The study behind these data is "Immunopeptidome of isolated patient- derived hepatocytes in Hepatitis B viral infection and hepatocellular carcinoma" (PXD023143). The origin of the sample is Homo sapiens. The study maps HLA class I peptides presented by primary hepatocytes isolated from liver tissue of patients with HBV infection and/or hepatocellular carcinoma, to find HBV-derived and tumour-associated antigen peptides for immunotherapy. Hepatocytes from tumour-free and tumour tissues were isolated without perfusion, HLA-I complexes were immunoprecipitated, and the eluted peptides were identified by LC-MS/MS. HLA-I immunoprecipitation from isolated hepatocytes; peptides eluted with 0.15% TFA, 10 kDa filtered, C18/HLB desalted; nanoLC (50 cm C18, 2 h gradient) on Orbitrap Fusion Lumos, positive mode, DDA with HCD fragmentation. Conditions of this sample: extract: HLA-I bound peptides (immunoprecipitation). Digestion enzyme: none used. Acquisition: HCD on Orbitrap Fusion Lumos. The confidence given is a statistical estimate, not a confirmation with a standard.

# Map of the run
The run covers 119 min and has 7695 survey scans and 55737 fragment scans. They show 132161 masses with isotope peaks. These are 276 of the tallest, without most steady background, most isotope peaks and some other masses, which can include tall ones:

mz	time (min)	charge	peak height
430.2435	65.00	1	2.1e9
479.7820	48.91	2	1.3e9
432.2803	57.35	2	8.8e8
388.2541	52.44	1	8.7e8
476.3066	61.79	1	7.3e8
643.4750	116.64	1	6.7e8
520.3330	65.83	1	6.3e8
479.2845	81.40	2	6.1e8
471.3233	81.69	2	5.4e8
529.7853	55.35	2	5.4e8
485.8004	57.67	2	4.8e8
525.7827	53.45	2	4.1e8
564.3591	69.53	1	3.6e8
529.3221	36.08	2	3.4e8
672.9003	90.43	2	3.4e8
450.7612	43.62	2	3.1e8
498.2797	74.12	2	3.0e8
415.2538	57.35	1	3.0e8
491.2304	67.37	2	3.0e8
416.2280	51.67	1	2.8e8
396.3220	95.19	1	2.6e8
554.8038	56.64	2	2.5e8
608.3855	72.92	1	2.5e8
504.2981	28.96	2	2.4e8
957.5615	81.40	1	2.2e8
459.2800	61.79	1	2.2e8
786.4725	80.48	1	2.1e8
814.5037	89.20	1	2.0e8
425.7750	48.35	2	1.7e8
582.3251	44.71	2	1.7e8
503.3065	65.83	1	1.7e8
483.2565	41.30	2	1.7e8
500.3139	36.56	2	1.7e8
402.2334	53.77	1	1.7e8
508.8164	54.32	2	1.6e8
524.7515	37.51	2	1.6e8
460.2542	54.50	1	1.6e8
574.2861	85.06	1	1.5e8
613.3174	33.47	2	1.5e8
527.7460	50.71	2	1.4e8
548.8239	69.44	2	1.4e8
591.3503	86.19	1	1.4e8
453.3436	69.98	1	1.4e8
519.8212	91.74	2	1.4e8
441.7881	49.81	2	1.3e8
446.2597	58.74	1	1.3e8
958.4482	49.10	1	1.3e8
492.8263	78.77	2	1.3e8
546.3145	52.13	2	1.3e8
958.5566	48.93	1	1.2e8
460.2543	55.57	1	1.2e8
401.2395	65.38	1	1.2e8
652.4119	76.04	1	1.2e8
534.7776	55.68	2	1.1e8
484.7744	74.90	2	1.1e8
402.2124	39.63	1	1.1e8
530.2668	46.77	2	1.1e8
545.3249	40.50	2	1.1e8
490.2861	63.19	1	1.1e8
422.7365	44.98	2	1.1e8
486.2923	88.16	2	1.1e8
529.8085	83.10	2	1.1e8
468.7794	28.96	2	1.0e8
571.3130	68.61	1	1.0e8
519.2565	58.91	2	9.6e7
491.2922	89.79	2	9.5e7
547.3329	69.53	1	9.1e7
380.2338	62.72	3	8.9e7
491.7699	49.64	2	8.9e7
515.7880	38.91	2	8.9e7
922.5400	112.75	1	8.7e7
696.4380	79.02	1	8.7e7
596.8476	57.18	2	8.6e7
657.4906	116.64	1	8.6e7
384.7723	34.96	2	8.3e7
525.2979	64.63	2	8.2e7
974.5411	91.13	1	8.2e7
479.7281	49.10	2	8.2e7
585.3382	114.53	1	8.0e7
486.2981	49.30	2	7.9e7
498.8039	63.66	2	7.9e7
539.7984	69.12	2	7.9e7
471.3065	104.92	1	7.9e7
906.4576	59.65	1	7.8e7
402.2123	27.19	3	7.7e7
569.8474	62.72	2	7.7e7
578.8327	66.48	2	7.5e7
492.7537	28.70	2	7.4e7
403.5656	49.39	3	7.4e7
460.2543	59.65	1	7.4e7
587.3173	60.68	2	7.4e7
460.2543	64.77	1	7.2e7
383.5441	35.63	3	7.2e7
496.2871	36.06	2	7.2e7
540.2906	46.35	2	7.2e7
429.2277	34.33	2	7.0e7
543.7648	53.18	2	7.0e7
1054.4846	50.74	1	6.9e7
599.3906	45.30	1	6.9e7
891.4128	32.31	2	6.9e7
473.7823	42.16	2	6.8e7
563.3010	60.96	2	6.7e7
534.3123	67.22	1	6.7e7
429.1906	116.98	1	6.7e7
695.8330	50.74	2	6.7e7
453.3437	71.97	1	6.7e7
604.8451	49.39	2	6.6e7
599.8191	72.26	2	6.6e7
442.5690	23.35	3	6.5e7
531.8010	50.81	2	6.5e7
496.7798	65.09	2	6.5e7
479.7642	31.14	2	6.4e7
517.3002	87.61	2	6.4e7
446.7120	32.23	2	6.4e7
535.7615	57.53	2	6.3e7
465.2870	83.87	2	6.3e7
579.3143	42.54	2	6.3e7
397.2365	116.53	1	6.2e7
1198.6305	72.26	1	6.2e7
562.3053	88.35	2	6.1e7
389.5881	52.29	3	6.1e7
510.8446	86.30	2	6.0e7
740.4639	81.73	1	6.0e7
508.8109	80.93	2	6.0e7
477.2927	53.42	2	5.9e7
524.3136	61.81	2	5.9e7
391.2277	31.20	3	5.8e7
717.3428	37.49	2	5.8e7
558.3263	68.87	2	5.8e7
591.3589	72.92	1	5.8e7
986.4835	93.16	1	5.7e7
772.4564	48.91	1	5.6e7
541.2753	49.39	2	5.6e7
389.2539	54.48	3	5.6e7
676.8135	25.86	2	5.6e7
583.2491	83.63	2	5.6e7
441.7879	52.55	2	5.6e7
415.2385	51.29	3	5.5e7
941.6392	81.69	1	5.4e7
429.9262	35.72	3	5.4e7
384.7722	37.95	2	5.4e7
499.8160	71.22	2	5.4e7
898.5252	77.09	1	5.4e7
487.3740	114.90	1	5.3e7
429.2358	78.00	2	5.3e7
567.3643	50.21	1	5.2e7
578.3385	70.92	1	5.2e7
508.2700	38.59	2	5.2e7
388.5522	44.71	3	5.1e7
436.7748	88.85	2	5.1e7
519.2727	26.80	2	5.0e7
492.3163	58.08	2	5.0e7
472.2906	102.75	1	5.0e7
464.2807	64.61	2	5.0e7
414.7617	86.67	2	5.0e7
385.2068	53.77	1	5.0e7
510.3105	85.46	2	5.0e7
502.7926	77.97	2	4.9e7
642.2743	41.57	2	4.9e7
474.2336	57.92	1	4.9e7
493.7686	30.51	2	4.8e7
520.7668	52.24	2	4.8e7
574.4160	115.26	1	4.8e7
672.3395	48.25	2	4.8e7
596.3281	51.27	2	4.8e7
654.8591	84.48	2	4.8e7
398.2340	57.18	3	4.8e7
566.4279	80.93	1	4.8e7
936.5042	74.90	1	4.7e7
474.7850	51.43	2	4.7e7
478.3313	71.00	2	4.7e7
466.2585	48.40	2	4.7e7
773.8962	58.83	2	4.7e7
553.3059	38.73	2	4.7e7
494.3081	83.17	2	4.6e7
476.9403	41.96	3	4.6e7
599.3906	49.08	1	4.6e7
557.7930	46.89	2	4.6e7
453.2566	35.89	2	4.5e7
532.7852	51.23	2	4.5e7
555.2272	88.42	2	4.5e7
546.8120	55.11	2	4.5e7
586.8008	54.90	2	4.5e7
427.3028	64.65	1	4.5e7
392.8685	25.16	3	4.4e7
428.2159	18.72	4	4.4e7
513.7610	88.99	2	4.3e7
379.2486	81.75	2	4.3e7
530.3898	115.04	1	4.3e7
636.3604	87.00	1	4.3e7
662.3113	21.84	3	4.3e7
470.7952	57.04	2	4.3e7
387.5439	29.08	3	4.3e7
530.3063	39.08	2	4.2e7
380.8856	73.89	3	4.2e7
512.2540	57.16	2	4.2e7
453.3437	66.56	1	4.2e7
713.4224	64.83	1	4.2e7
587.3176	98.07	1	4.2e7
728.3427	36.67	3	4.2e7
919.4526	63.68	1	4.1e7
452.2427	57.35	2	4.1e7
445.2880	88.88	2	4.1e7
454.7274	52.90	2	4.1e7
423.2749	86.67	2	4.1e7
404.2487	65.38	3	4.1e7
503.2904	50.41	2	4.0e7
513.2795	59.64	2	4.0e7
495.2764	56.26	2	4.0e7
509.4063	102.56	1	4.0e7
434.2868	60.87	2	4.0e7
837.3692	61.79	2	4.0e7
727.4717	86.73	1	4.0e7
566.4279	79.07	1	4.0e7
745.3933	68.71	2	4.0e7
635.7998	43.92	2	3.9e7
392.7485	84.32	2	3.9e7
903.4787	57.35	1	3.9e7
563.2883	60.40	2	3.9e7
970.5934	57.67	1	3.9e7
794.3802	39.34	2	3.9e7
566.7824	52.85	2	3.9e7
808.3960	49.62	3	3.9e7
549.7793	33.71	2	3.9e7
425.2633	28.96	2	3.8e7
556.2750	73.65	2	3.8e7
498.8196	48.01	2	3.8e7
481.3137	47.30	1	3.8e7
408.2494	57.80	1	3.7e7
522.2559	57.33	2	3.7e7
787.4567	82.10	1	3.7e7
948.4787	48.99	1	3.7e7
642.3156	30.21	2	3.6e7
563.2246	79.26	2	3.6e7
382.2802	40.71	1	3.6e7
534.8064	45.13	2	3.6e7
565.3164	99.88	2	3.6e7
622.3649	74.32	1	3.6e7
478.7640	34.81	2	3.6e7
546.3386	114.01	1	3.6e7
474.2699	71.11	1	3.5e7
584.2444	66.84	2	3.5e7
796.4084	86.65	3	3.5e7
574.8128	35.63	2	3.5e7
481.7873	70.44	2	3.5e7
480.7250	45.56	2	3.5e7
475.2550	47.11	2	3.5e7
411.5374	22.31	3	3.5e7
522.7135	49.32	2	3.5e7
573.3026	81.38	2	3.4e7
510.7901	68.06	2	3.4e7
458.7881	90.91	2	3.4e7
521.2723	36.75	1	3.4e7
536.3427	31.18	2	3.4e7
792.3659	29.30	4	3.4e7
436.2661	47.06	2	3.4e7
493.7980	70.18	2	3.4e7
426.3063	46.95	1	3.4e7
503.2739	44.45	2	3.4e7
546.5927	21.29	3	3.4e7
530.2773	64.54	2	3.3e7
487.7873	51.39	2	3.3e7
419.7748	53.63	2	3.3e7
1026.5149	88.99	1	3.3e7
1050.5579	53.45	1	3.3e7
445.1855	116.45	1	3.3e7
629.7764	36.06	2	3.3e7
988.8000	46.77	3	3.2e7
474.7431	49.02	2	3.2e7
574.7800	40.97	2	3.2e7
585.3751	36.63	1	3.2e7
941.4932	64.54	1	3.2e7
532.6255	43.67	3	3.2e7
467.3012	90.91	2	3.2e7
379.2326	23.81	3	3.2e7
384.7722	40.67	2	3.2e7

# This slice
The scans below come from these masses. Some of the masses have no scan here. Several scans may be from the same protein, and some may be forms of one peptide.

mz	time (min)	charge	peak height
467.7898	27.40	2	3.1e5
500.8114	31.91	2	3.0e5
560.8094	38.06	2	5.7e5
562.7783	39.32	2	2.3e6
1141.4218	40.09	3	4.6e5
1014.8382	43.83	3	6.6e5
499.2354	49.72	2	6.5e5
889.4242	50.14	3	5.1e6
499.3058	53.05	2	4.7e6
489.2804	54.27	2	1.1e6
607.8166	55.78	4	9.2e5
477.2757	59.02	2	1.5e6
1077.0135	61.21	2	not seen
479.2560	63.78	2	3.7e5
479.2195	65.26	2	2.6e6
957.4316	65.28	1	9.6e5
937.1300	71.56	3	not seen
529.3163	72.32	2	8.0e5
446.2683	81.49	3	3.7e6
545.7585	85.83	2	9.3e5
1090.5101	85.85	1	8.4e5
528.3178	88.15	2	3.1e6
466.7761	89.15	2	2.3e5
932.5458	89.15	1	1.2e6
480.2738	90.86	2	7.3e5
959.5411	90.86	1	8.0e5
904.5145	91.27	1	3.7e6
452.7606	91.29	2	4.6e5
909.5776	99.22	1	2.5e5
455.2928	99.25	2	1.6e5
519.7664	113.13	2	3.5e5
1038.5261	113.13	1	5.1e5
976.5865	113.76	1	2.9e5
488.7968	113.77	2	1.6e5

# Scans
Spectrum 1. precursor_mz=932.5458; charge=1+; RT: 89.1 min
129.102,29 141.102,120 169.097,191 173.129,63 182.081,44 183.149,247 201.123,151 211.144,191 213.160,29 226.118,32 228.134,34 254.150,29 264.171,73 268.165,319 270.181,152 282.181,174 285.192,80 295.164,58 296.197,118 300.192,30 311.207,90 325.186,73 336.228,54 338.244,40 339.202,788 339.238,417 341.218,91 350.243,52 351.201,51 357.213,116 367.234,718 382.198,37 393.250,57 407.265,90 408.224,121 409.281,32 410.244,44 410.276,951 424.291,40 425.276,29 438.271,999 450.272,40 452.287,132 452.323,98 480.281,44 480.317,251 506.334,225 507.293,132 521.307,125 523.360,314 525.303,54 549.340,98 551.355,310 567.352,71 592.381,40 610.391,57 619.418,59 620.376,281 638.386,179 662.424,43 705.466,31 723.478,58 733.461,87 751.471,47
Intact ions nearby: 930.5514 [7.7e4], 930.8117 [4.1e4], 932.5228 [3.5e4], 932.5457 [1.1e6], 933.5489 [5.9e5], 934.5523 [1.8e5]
Sequences that fit:
1. APIGVISLY [high, 99%]
Source protein: Fatty acid hydroxylase domain-containing protein 2 (FAXDC2, Q96IV6)
Fragment matches: 182.08 -> y1, 295.16 -> y2, 382.20 -> y3, 169.10 -> b2, 282.18 -> b3, 339.20 -> b4, 438.27 -> b5, 551.36 -> b6, 638.39 -> b7, 751.47 -> b8, 620.38 -> b7-H2O, 733.46 -> b8-H2O, 141.10 -> a2, 311.21 -> a4, 410.28 -> a5, 523.36 -> a6, 610.39 -> a7, 723.48 -> a8, 268.17 -> int. PIG, 270.18 -> int. IGV, 300.19 -> int. VIS, 357.21 -> int. GVIS, 367.23 -> int. PIGV, 480.32 -> int. PIGVI, 567.35 -> int. PIGVIS

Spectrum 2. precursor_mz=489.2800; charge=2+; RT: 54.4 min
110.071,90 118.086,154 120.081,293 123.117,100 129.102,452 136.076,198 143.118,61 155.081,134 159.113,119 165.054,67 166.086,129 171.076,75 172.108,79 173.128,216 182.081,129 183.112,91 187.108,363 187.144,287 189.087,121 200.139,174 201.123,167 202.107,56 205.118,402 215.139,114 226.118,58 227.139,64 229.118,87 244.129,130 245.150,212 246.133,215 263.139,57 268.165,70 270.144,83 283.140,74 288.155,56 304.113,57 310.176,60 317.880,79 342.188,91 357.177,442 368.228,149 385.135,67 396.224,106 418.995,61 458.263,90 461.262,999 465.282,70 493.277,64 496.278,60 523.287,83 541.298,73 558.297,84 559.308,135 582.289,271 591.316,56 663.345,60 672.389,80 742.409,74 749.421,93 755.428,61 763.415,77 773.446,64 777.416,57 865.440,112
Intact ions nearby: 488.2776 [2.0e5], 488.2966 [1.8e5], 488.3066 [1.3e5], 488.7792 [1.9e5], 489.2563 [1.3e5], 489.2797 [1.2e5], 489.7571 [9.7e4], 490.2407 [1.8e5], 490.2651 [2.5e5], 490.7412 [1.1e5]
Sequences that fit:
1. TLKDTITSV [high, 99%]
Source protein: Conserved oligomeric Golgi complex subunit 5 (COG5, Q9UP83)
Fragment matches: 118.09 -> y1, 205.12 -> y2, 763.42 -> y7, 215.14 -> b2, 458.26 -> b4, 559.31 -> b5, 672.39 -> b6, 773.45 -> b7, 187.11 -> y2-H2O, 288.16 -> y3-H2O, 541.30 -> b5-H2O, 755.43 -> b7-H2O, 187.14 -> a2

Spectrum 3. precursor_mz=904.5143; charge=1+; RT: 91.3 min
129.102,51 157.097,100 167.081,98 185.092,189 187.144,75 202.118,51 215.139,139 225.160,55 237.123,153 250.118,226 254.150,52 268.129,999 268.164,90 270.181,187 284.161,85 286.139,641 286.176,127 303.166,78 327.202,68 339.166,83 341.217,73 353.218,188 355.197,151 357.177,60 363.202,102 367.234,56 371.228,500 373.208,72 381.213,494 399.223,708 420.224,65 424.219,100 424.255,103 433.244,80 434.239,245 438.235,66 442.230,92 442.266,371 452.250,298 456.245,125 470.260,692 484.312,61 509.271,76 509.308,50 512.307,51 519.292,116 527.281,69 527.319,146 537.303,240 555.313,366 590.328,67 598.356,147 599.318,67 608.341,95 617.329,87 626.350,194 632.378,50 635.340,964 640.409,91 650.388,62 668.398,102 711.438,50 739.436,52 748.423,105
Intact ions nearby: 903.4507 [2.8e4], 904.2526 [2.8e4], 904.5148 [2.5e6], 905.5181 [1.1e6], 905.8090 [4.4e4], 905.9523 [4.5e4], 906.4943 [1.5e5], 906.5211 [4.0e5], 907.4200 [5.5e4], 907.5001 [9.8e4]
Sequences that fit:
1. GVIPSTLAF [high, 99%]
Source protein: Sigma non-opioid intracellular receptor 1 (SIGMAR1, Q99720)
Fragment matches: 237.12 -> y2, 635.34 -> y6, 748.42 -> y7, 157.10 -> b2, 270.18 -> b3, 367.23 -> b4, 555.31 -> b6, 668.40 -> b7, 739.44 -> b8, 433.24 -> y4-H2O, 617.33 -> y6-H2O, 537.30 -> b6-H2O, 650.39 -> b7-H2O, 129.10 -> a2, 527.32 -> a6, 711.44 -> a8, 268.13 -> int. PST-H2O, 268.16 -> int. TLA-H2O, 286.14 -> int. PST, 286.18 -> int. TLA, 373.21 -> int. STLA, 399.22 -> int. IPST, 470.26 -> int. PSTLA

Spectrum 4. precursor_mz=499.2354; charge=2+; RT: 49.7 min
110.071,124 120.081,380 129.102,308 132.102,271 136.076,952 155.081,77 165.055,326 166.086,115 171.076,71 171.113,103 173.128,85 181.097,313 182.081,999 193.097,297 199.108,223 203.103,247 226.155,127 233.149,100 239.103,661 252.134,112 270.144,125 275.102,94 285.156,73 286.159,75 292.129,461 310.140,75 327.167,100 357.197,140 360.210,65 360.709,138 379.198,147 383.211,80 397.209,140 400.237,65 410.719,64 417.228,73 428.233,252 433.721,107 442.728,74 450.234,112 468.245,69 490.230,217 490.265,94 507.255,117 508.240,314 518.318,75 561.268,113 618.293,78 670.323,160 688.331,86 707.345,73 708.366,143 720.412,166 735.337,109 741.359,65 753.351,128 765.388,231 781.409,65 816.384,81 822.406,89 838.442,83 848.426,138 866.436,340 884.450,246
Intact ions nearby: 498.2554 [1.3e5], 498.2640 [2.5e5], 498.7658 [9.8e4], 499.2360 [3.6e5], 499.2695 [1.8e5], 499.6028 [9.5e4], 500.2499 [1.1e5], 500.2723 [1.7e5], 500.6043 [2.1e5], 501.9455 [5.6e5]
Sequences that fit:
1. YQPTPTAGY [high, 99%]
Source protein: Hepatocyte growth factor-regulated tyrosine kinase substrate (HGS, O14964)
Fragment matches: 182.08 -> y1, 239.10 -> y2, 310.14 -> y3, 508.24 -> y5, 292.13 -> b2, 490.23 -> b4, 688.33 -> b6, 816.38 -> b8, 275.10 -> b2-NH3, 670.32 -> b6-H2O, 741.36 -> b7-H2O, 252.13 -> int. PTA-H2O, 270.14 -> int. PTA, 327.17 -> int. QPT, 397.21 -> int. PTPT, 468.25 -> int. PTPTA, 136.08 -> imm. Y

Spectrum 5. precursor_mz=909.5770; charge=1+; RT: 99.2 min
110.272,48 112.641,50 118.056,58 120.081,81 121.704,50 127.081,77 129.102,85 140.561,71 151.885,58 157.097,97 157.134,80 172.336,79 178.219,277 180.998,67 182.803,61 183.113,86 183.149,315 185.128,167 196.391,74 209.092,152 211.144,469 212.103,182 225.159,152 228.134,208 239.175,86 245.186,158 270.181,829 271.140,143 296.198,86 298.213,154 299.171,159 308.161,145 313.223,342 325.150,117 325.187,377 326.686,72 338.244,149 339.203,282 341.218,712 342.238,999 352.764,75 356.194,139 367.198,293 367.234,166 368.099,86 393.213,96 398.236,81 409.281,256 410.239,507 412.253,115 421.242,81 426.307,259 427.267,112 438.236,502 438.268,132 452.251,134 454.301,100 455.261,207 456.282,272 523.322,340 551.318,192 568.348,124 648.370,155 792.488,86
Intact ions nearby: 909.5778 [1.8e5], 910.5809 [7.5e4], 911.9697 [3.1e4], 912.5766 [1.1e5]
Sequences that fit:
1. GVLALNPLL [fairly high, 85%]
2. LNLNIPIL [very low, 10%]
The fragments do not clearly separate these candidates.
Source protein: Fucose mutarotase (FUOM, A2VDF0)
Fragment matches for the first candidate: 245.19 -> y2, 342.24 -> y3, 456.28 -> y4, 157.10 -> b2, 270.18 -> b3, 341.22 -> b4, 454.30 -> b5, 568.35 -> b6, 438.27 -> y4-H2O, 551.32 -> b6-NH3, 648.37 -> b7-NH3, 129.10 -> a2, 313.22 -> a4, 426.31 -> a5, 298.21 -> int. LAL, 299.17 -> int. ALN, 325.19 -> int. LNP, 412.25 -> int. LALN

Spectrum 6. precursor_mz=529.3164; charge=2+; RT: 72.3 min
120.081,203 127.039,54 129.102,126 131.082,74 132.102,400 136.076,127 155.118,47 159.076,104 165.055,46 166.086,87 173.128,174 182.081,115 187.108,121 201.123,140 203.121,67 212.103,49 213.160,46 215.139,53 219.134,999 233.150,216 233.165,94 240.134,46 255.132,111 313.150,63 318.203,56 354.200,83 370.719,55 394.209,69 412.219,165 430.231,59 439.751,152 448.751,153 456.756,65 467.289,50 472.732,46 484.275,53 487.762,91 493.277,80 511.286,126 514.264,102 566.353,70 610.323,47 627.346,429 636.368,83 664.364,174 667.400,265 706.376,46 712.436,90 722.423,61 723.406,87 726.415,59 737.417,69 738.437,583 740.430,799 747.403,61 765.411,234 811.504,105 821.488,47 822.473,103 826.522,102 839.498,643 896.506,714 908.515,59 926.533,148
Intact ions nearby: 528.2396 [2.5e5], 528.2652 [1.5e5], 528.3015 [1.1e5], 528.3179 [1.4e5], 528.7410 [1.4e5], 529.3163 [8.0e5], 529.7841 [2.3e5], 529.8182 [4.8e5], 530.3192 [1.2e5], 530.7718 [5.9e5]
Sequences that fit:
1. KQQELLVSL [high, 99%]
Source protein: Integrator complex subunit 7 (INTS7, Q9NVH2)
Fragment matches: 132.10 -> y1, 219.13 -> y2, 318.20 -> y3, 514.26 -> b4, 627.35 -> b5, 740.43 -> b6, 370.72 -> b6++, 839.50 -> b7, 926.53 -> b8, 201.12 -> y2-H2O, 240.13 -> b2-NH3, 610.32 -> b5-NH3, 722.42 -> b6-H2O, 723.41 -> b6-NH3, 821.49 -> b7-H2O, 822.47 -> b7-NH3, 908.52 -> b8-H2O, 712.44 -> a6, 811.50 -> a7, 187.11 -> int. VS, 213.16 -> int. LV, 484.28 -> int. QELL

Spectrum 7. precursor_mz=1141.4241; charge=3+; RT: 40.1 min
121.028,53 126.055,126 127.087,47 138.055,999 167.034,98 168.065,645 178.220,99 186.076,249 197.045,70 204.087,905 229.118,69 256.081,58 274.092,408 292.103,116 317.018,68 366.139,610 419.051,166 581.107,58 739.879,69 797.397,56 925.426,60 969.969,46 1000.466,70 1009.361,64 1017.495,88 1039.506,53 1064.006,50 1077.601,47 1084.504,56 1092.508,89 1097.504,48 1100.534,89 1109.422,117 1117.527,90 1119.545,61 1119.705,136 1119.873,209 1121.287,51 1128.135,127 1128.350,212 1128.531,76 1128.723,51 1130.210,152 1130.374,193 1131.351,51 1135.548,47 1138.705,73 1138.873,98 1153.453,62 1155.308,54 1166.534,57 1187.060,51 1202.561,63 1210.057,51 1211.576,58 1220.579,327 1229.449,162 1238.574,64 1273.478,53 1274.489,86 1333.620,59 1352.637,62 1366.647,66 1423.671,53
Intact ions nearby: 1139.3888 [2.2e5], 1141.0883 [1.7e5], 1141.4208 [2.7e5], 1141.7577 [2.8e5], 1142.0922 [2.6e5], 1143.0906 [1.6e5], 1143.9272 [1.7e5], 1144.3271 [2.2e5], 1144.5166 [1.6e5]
Sequences that fit: none found

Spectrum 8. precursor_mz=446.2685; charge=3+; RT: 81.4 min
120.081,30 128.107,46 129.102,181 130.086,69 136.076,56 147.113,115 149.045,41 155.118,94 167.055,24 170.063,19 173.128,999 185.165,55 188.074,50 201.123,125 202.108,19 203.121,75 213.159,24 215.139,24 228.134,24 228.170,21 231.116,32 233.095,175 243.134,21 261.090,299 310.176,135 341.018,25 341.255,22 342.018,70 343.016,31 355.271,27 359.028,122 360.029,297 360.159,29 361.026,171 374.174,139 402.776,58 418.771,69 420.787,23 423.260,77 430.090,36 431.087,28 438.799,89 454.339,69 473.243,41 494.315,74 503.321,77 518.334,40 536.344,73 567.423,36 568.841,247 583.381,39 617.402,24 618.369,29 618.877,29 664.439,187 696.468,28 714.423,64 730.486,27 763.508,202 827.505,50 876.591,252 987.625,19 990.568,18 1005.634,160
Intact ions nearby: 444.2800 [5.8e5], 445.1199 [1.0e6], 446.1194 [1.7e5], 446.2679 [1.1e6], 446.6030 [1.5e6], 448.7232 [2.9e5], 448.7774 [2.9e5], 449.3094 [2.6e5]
Sequences that fit:
1. TVMELVKIIYK [high, 99%]
Source protein: Endoribonuclease LACTB2 (LACTB2, Q53H82)
Fragment matches: 147.11 -> y1, 310.18 -> y2, 423.26 -> y3, 536.34 -> y4, 664.44 -> y5, 763.51 -> y6, 876.59 -> y7, 438.80 -> y7++, 1005.63 -> y8, 503.32 -> y8++, 568.84 -> y9++, 618.37 -> y10++, 201.12 -> b2, 129.10 -> y1-H2O, 130.09 -> y1-NH3, 518.33 -> y4-H2O, 987.63 -> y8-H2O, 494.32 -> y8-H2O++, 173.13 -> a2, 185.17 -> int. LV-CO, 203.12 -> int. VM-CO, 213.16 -> int. LV, 215.14 -> int. EL-CO, 228.17 -> int. VK, 231.12 -> int. VM, 233.10 -> int. ME-CO, 243.13 -> int. EL, 261.09 -> int. ME, 341.26 -> int. LVK, 355.27 -> int. KII, 360.16 -> int. VME, 374.17 -> int. MEL, 454.34 -> int. LVKI, 473.24 -> int. VMEL, 136.08 -> imm. Y

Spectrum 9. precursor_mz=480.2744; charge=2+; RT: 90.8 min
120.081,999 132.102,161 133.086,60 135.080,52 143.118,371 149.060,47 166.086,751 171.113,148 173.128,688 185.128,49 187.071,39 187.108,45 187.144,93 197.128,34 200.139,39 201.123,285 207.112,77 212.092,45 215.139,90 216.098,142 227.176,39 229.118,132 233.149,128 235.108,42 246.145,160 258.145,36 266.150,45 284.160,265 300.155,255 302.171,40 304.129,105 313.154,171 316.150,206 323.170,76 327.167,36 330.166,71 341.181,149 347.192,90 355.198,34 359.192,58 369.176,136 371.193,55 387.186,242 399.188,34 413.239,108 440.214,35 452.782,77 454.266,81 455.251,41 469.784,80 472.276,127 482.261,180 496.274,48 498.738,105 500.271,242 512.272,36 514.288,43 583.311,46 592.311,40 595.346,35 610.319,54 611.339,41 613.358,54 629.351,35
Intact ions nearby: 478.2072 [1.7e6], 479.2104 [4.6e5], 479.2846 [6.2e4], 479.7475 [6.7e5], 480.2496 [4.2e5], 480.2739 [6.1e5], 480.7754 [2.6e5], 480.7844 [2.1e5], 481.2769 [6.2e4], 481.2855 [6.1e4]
Sequences that fit:
1. SLDALITNI [high, 99%]
Source protein: Alcohol dehydrogenase 1C (ADH1C, P00326)
Fragment matches: 132.10 -> y1, 246.15 -> y2, 347.19 -> y3, 201.12 -> b2, 316.15 -> b3, 387.19 -> b4, 500.27 -> b5, 613.36 -> b6, 229.12 -> y2-NH3, 330.17 -> y3-NH3, 369.18 -> b4-H2O, 482.26 -> b5-H2O, 595.35 -> b6-H2O, 173.13 -> a2, 359.19 -> a4, 472.28 -> a5, 300.16 -> int. LDA, 413.24 -> int. LDAL

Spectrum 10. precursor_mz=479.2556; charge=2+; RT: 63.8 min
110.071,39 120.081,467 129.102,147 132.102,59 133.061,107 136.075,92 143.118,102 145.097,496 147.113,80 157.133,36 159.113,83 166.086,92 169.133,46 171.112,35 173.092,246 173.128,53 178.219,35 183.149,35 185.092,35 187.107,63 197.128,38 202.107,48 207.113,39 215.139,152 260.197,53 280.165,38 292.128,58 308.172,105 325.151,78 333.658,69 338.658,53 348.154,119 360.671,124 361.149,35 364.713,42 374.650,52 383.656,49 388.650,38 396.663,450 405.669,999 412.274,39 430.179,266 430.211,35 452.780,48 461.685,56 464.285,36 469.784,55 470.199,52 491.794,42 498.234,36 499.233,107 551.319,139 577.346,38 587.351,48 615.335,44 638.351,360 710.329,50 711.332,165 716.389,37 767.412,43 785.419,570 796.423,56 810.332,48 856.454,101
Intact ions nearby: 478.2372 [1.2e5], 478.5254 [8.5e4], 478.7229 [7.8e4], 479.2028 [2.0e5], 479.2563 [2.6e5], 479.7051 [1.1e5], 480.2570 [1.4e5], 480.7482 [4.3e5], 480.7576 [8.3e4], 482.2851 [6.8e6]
Sequences that fit:
1. TAFSSGFLK [high, 99%]
Source protein: Probable E3 ubiquitin-protein ligase HERC3 (HERC3, Q15034)
Fragment matches: 147.11 -> y1, 260.20 -> y2, 464.29 -> y4, 551.32 -> y5, 638.35 -> y6, 785.42 -> y7, 856.45 -> y8, 173.09 -> b2, 129.10 -> y1-H2O, 767.41 -> y7-H2O, 145.10 -> a2, 292.13 -> int. SGF, 120.08 -> imm. F

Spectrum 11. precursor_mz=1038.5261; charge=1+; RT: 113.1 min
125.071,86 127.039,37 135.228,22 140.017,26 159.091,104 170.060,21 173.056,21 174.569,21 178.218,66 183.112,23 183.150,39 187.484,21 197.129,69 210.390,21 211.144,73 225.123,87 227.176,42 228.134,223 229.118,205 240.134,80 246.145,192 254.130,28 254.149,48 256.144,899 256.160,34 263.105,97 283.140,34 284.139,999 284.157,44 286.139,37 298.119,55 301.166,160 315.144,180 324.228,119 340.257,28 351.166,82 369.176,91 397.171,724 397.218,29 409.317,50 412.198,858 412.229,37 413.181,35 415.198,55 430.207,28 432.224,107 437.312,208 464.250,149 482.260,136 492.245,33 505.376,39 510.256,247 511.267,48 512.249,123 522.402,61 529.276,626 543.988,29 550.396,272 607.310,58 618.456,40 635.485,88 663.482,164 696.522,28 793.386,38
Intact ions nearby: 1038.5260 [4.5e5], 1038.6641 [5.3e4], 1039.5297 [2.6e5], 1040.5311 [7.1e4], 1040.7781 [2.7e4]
Sequences that fit:
1. [-17.0265]-QLGDLPWQV [high, 99%]
Source protein: Complement factor I (CFI, P05156)
Fragment matches: 246.15 -> y2, 432.22 -> y3, 529.28 -> y4, 225.12 -> b2, 397.17 -> b4, 510.26 -> b5, 607.31 -> b6, 793.39 -> b7, 228.13 -> y2-H2O, 511.27 -> y4-H2O, 512.25 -> y4-NH3, 492.25 -> b5-H2O, 197.13 -> a2, 254.15 -> a3, 369.18 -> a4, 482.26 -> a5, 286.14 -> int. LGD, 412.20 -> int. PWQ, 159.09 -> imm. W

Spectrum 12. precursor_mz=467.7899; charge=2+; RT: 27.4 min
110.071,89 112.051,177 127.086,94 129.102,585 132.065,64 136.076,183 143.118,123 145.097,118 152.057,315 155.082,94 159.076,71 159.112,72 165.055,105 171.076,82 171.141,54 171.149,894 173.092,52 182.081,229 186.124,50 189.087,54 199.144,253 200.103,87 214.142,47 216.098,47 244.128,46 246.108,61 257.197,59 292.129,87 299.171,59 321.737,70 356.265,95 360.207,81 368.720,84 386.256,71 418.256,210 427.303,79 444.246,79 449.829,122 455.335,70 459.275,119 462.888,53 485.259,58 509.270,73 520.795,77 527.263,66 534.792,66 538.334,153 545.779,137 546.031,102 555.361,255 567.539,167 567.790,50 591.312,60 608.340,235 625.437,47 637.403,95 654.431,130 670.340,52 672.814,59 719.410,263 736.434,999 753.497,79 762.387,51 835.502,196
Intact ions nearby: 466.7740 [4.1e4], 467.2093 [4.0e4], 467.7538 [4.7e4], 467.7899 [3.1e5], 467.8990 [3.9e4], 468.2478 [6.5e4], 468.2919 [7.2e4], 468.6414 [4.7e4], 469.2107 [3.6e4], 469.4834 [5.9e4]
Sequences that fit:
1. VVKKVAQY [fairly high, 95%]
Source protein: V-type proton ATPase subunit C 1 (ATP6V1C1, P21283)
Fragment matches: 182.08 -> y1, 608.34 -> y5, 736.43 -> y6, 368.72 -> y6++, 835.50 -> y7, 418.26 -> y7++, 199.14 -> b2, 455.34 -> b4, 625.44 -> b6, 753.50 -> b7, 292.13 -> y2-H2O, 591.31 -> y5-NH3, 719.41 -> y6-NH3, 360.21 -> y6-NH3++, 171.15 -> a2, 459.28 -> parent-NH3++, 200.10 -> int. AQ, 257.20 -> int. KK, 299.17 -> int. VAQ, 356.27 -> int. VKK, 427.30 -> int. KKVA, 136.08 -> imm. Y

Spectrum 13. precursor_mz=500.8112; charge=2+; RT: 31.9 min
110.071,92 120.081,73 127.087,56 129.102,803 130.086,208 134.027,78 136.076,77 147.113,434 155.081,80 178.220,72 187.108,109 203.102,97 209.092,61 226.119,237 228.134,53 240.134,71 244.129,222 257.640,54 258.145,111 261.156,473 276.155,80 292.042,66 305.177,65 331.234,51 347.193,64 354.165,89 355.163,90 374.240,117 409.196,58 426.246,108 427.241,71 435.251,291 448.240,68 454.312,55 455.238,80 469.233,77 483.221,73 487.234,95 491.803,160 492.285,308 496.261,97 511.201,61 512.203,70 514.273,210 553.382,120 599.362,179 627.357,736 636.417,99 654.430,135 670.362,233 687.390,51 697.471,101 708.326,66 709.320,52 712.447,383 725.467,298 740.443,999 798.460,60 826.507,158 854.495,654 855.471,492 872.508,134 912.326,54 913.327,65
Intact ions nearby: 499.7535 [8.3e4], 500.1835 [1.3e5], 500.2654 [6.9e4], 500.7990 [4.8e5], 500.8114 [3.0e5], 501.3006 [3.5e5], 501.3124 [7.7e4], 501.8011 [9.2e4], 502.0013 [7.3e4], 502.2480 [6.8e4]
Sequences that fit:
1. RVVVVTAEK [high, 99%]
Source protein: Serine/threonine-protein phosphatase CPPED1 (CPPED1, Q9BRF8)
Fragment matches: 147.11 -> y1, 276.16 -> y2, 347.19 -> y3, 448.24 -> y4, 454.31 -> b4, 553.38 -> b5, 654.43 -> b6, 725.47 -> b7, 129.10 -> y1-H2O, 130.09 -> y1-NH3, 258.15 -> y2-H2O, 826.51 -> y8-H2O, 636.42 -> b6-H2O, 697.47 -> a7, 491.80 -> parent-H2O++
Likely also present: RAAQSLLNK, charge 2, m/z 500.80; its peaks: 261.16 -> y2, 374.24 -> y3, 427.24 -> b4, 514.27 -> b5, 627.36 -> b6, 740.44 -> b7

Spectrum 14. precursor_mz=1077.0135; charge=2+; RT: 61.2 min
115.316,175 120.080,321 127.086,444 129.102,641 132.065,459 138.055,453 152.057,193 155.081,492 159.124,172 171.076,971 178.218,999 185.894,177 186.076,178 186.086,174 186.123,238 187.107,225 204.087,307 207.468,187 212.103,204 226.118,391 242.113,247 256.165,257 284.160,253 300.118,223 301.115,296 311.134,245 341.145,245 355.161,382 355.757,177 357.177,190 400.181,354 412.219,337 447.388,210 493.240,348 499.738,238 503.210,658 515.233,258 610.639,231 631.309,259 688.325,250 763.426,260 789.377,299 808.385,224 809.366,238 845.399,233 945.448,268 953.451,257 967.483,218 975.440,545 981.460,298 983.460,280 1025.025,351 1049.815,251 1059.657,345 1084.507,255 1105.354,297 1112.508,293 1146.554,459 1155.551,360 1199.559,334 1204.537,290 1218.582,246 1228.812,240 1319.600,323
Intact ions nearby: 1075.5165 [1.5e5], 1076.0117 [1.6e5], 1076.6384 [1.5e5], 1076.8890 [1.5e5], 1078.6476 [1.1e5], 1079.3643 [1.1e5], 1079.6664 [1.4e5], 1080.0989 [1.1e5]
Sequences that fit: none found

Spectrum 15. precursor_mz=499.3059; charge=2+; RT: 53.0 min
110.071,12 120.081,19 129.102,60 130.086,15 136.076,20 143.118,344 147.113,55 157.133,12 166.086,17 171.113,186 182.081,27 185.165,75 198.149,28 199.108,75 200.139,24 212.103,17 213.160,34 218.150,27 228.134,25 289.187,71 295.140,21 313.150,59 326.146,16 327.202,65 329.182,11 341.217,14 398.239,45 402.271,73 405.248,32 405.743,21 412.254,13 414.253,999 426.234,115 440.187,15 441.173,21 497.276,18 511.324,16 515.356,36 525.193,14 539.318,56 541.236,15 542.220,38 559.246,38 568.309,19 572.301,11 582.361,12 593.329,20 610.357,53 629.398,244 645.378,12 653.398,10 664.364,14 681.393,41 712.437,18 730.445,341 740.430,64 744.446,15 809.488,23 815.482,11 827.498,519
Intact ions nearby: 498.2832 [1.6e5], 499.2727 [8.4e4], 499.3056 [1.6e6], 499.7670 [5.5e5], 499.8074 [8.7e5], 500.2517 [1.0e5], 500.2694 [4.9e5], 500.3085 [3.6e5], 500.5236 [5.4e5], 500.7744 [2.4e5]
Sequences that fit:
1. AVPTNIIAAK [high, 99%]
Source protein: V-type proton ATPase subunit H (ATP6V1H, Q9UI12)
Fragment matches: 147.11 -> y1, 218.15 -> y2, 289.19 -> y3, 402.27 -> y4, 515.36 -> y5, 629.40 -> y6, 730.45 -> y7, 827.50 -> y8, 414.25 -> y8++, 171.11 -> b2, 129.10 -> y1-H2O, 130.09 -> y1-NH3, 200.14 -> y2-H2O, 712.44 -> y7-H2O, 809.49 -> y8-H2O, 405.25 -> y8-H2O++, 405.74 -> y8-NH3++, 143.12 -> a2, 199.11 -> int. PT, 228.13 -> int. NI, 295.14 -> int. PTN-H2O, 313.15 -> int. PTN, 329.18 -> int. TNI, 341.22 -> int. NII, 412.25 -> int. NIIA, 426.23 -> int. PTNI, 539.32 -> int. PTNII, 610.36 -> int. PTNIIA

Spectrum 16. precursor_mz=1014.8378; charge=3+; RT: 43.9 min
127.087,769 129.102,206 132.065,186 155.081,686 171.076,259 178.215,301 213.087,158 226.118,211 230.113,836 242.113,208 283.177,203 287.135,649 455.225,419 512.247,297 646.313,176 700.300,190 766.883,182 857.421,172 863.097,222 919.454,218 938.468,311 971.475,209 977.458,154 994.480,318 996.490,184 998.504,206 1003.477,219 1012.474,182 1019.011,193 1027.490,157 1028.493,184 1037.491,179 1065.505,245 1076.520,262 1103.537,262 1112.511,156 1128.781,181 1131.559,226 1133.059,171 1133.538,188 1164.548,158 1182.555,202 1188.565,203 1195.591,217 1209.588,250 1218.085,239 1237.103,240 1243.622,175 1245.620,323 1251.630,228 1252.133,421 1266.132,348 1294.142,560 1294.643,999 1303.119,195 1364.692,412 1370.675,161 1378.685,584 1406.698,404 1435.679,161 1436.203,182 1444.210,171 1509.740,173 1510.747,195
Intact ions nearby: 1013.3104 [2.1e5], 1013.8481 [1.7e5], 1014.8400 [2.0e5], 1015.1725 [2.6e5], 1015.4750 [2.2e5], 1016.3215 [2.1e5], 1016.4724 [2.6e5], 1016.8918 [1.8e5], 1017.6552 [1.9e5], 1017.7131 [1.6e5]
Sequences that fit: none found

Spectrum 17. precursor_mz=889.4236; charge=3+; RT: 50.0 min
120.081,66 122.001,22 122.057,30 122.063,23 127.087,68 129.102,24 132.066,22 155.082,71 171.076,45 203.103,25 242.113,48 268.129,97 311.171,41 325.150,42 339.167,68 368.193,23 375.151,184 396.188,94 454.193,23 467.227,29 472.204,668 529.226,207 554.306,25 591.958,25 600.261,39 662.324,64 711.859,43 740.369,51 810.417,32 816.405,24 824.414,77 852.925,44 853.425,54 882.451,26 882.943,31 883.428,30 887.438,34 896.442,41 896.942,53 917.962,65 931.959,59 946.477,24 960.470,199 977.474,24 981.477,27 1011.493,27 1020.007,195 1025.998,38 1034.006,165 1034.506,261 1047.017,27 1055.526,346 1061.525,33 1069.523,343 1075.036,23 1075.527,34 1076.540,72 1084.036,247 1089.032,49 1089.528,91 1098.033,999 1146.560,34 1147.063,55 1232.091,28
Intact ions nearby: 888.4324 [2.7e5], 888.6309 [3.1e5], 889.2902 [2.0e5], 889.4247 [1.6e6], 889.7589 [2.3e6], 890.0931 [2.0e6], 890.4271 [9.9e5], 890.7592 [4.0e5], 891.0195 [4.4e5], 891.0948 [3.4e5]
Sequences that fit: no peptide assigned

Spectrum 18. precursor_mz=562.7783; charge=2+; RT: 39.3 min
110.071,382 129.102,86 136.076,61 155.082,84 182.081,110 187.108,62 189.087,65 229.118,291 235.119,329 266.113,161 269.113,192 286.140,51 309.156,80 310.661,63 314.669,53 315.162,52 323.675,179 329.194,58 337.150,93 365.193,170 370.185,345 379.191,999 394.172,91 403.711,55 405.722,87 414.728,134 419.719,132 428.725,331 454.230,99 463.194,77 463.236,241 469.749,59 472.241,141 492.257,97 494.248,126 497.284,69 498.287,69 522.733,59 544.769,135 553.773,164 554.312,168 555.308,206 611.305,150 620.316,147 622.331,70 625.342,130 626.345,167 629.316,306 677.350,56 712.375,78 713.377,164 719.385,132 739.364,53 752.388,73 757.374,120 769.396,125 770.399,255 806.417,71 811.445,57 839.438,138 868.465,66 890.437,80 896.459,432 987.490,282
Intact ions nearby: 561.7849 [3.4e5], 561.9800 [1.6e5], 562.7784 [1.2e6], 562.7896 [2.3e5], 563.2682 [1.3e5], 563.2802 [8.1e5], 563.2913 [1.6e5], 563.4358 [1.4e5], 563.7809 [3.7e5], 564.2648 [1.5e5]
Sequences that fit:
1. HPSLGHQVSY [high, 99%]
Source protein: Transcription factor PU.1 (SPI1, P17947)
Fragment matches: 182.08 -> y1, 269.11 -> y2, 890.44 -> y8, 987.49 -> y9, 494.25 -> y9++, 235.12 -> b2, 492.26 -> b5, 629.32 -> b6, 315.16 -> b6++, 757.37 -> b7, 379.19 -> b7++, 428.73 -> b8++, 472.24 -> b9++, 337.15 -> y6-NH3++, 611.31 -> b6-H2O, 739.36 -> b7-H2O, 370.19 -> b7-H2O++, 419.72 -> b8-H2O++, 463.24 -> b9-H2O++, 553.77 -> parent-H2O++, 187.11 -> int. VS, 365.19 -> int. HQV, 620.32 -> int. PSLGHQ, 110.07 -> imm. H, 136.08 -> imm. Y

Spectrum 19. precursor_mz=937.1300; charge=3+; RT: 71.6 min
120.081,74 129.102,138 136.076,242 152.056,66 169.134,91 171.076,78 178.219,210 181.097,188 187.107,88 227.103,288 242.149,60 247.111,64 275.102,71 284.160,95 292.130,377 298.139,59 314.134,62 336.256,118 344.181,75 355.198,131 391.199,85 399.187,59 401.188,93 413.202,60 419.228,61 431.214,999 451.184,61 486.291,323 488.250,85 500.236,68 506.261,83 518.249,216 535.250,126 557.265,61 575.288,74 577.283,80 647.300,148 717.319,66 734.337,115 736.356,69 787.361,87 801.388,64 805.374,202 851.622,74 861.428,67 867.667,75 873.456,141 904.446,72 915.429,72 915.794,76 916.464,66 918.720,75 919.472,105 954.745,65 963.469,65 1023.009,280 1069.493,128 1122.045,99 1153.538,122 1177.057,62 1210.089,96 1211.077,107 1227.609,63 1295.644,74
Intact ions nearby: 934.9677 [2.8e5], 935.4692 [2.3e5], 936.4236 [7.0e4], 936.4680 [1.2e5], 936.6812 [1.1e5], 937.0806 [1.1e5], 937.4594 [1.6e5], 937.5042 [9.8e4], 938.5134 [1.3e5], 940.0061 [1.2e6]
Sequences that fit: none found

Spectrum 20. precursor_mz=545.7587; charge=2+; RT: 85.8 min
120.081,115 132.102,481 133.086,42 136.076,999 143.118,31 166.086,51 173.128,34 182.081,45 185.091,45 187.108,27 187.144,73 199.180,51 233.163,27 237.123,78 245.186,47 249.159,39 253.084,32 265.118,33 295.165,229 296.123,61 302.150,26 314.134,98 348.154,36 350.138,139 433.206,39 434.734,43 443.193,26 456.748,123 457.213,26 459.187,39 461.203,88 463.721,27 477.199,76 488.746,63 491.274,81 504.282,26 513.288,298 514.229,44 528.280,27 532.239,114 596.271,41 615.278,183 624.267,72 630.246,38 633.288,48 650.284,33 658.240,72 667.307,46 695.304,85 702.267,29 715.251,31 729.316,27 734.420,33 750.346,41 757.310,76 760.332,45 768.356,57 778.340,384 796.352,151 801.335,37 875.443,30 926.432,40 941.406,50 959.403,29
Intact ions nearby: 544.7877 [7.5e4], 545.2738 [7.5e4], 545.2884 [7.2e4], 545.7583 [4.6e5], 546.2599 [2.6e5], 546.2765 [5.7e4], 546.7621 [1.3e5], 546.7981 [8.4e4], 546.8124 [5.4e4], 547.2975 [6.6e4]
Sequences that fit:
1. YPSEFATYL [high, 99%]
Source protein: Casein kinase I isoform delta (CSNK1D, P48730)
Fragment matches: 132.10 -> y1, 295.17 -> y2, 348.15 -> b3, 477.20 -> b4, 624.27 -> b5, 695.30 -> b6, 796.35 -> b7, 459.19 -> b4-H2O, 778.34 -> b7-H2O, 941.41 -> b8-H2O, 596.27 -> a5, 667.31 -> a6, 768.36 -> a7, 185.09 -> int. PS, 237.12 -> int. TY-CO, 265.12 -> int. TY, 296.12 -> int. PSE-H2O, 314.13 -> int. PSE, 461.20 -> int. PSEF, 532.24 -> int. PSEFA, 633.29 -> int. PSEFAT, 120.08 -> imm. F, 136.08 -> imm. Y

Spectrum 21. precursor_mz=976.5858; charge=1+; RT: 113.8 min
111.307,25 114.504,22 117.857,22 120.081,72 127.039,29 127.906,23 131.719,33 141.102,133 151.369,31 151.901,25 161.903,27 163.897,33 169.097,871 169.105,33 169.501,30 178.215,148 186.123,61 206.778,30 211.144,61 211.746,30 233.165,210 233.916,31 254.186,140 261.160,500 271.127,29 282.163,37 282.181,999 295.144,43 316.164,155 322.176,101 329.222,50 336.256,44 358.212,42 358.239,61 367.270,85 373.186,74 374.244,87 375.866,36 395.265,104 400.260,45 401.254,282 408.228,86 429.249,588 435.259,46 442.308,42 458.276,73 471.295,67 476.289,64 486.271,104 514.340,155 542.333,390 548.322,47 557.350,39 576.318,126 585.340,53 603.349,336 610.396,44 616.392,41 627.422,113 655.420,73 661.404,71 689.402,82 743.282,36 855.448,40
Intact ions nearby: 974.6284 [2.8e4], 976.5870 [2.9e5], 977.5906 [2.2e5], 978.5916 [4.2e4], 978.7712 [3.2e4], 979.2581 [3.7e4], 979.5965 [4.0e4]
Sequences that fit:
1. FLLPAIFGV [high, 99%]
Source protein: Sodium-dependent phosphate transport protein 1 (SLC17A1, Q14916)
Fragment matches: 322.18 -> y3, 435.26 -> y4, 603.35 -> y6, 261.16 -> b2, 374.24 -> b3, 471.30 -> b4, 542.33 -> b5, 655.42 -> b6, 233.17 -> a2, 514.34 -> a5, 627.42 -> a6, 282.18 -> int. LPA, 395.27 -> int. LLPA, 429.25 -> int. PAIF, 486.27 -> int. PAIFG, 120.08 -> imm. F

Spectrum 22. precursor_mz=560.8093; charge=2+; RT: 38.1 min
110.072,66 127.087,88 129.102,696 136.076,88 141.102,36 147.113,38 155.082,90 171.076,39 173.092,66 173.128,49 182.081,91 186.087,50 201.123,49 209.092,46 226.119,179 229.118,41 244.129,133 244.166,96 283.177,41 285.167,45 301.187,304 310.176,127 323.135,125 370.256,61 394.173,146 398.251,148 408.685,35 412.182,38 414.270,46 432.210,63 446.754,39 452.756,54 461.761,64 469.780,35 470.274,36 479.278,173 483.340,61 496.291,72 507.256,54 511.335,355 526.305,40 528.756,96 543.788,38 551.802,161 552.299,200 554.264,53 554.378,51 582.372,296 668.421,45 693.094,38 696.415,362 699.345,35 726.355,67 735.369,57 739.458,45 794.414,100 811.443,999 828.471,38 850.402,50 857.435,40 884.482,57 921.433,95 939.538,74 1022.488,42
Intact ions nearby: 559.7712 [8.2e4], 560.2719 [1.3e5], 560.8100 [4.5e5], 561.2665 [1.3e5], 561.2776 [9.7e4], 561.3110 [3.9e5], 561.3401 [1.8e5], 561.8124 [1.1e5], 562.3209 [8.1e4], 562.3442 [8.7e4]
Sequences that fit:
1. RQILANDKY [high, 99%]
Source protein: Transcription factor 21 (TCF21, O43680)
Fragment matches: 182.08 -> y1, 310.18 -> y2, 285.17 -> b2, 398.25 -> b3, 511.34 -> b4, 582.37 -> b5, 696.42 -> b6, 811.44 -> b7, 939.54 -> b8, 470.27 -> b8++, 283.18 -> b5-NH3++, 794.41 -> b7-NH3, 461.76 -> b8-NH3++, 370.26 -> a3, 483.34 -> a4, 554.38 -> a5, 668.42 -> a6, 551.80 -> parent-H2O++, 552.30 -> parent-NH3++, 186.09 -> int. AN, 244.13 -> int. DK, 136.08 -> imm. Y

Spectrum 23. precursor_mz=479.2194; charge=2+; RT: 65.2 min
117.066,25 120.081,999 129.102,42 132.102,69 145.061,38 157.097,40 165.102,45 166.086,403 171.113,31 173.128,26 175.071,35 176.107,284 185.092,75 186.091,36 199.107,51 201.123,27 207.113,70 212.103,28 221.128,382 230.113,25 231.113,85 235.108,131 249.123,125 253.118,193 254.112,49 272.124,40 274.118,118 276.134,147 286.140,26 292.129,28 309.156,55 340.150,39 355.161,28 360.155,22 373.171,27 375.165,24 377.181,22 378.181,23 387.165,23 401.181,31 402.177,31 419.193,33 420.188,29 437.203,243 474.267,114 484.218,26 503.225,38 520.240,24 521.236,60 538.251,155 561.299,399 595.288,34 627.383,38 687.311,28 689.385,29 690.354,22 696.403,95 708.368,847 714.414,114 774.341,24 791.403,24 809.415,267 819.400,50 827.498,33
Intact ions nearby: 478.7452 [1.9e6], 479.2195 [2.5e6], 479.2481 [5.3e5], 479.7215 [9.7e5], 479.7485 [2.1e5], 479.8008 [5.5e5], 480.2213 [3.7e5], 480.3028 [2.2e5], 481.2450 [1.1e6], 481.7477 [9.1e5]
Sequences that fit:
1. GSFQTPSSF [high, 99%]
Source protein: Aryl hydrocarbon receptor nuclear translocator (ARNT, P27540)
Fragment matches: 166.09 -> y1, 253.12 -> y2, 340.15 -> y3, 437.20 -> y4, 538.25 -> y5, 145.06 -> b2, 292.13 -> b3, 420.19 -> b4, 521.24 -> b5, 235.11 -> y2-H2O, 419.19 -> y4-H2O, 520.24 -> y5-H2O, 274.12 -> b3-H2O, 402.18 -> b4-H2O, 503.23 -> b5-H2O, 687.31 -> b7-H2O, 774.34 -> b8-H2O, 117.07 -> a2, 254.11 -> int. PSS-H2O, 272.12 -> int. PSS, 286.14 -> int. TPS, 373.17 -> int. TPSS, 377.18 -> int. FQT, 120.08 -> imm. F

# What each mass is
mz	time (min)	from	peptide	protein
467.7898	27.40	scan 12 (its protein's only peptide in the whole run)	VVKKVAQY	ATP6V1C1 (rests on one peptide)
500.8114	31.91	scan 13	RVVVVTAEK	CPPED1
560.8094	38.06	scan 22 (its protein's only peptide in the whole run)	RQILANDKY	TCF21 (rests on one peptide)
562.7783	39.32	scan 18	HPSLGHQVSY	SPI1
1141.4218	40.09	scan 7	unassigned	-
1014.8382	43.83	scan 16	unassigned	-
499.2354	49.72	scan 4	YQPTPTAGY	HGS
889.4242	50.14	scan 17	unassigned	-
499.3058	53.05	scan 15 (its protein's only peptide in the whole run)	AVPTNIIAAK	ATP6V1H (rests on one peptide)
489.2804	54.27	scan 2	TLKDTITSV	COG5
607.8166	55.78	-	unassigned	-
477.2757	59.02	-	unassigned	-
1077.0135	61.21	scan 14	unassigned	-
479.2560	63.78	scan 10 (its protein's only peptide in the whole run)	TAFSSGFLK	HERC3 (rests on one peptide)
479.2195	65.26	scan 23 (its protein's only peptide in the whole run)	GSFQTPSSF	ARNT (rests on one peptide)
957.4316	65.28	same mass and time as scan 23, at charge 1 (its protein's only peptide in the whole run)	GSFQTPSSF	ARNT (rests on one peptide)
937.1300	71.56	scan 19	unassigned	-
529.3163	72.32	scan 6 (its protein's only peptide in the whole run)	KQQELLVSL	INTS7 (rests on one peptide)
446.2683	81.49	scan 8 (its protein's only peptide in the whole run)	TVMELVKIIYK	LACTB2 (rests on one peptide)
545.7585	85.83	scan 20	YPSEFATYL	CSNK1D
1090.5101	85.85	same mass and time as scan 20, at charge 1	YPSEFATYL	CSNK1D
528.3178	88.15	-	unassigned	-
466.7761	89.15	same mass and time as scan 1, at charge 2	APIGVISLY	FAXDC2
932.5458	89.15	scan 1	APIGVISLY	FAXDC2
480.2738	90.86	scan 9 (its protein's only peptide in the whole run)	SLDALITNI	ADH1C (rests on one peptide)
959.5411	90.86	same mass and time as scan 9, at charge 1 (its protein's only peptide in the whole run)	SLDALITNI	ADH1C (rests on one peptide)
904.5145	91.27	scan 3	GVIPSTLAF	SIGMAR1
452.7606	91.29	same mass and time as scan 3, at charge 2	GVIPSTLAF	SIGMAR1
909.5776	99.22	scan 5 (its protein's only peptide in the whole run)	GVLALNPLL	FUOM (rests on one peptide)
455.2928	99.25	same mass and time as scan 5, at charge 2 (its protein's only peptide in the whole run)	GVLALNPLL	FUOM (rests on one peptide)
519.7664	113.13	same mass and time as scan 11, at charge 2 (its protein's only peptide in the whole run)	[-17.0265]-QLGDLPWQV	CFI (rests on one peptide)
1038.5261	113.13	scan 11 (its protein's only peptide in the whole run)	[-17.0265]-QLGDLPWQV	CFI (rests on one peptide)
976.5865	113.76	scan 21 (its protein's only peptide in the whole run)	FLLPAIFGV	SLC17A1 (rests on one peptide)
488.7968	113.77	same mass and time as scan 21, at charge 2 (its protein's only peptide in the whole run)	FLLPAIFGV	SLC17A1 (rests on one peptide)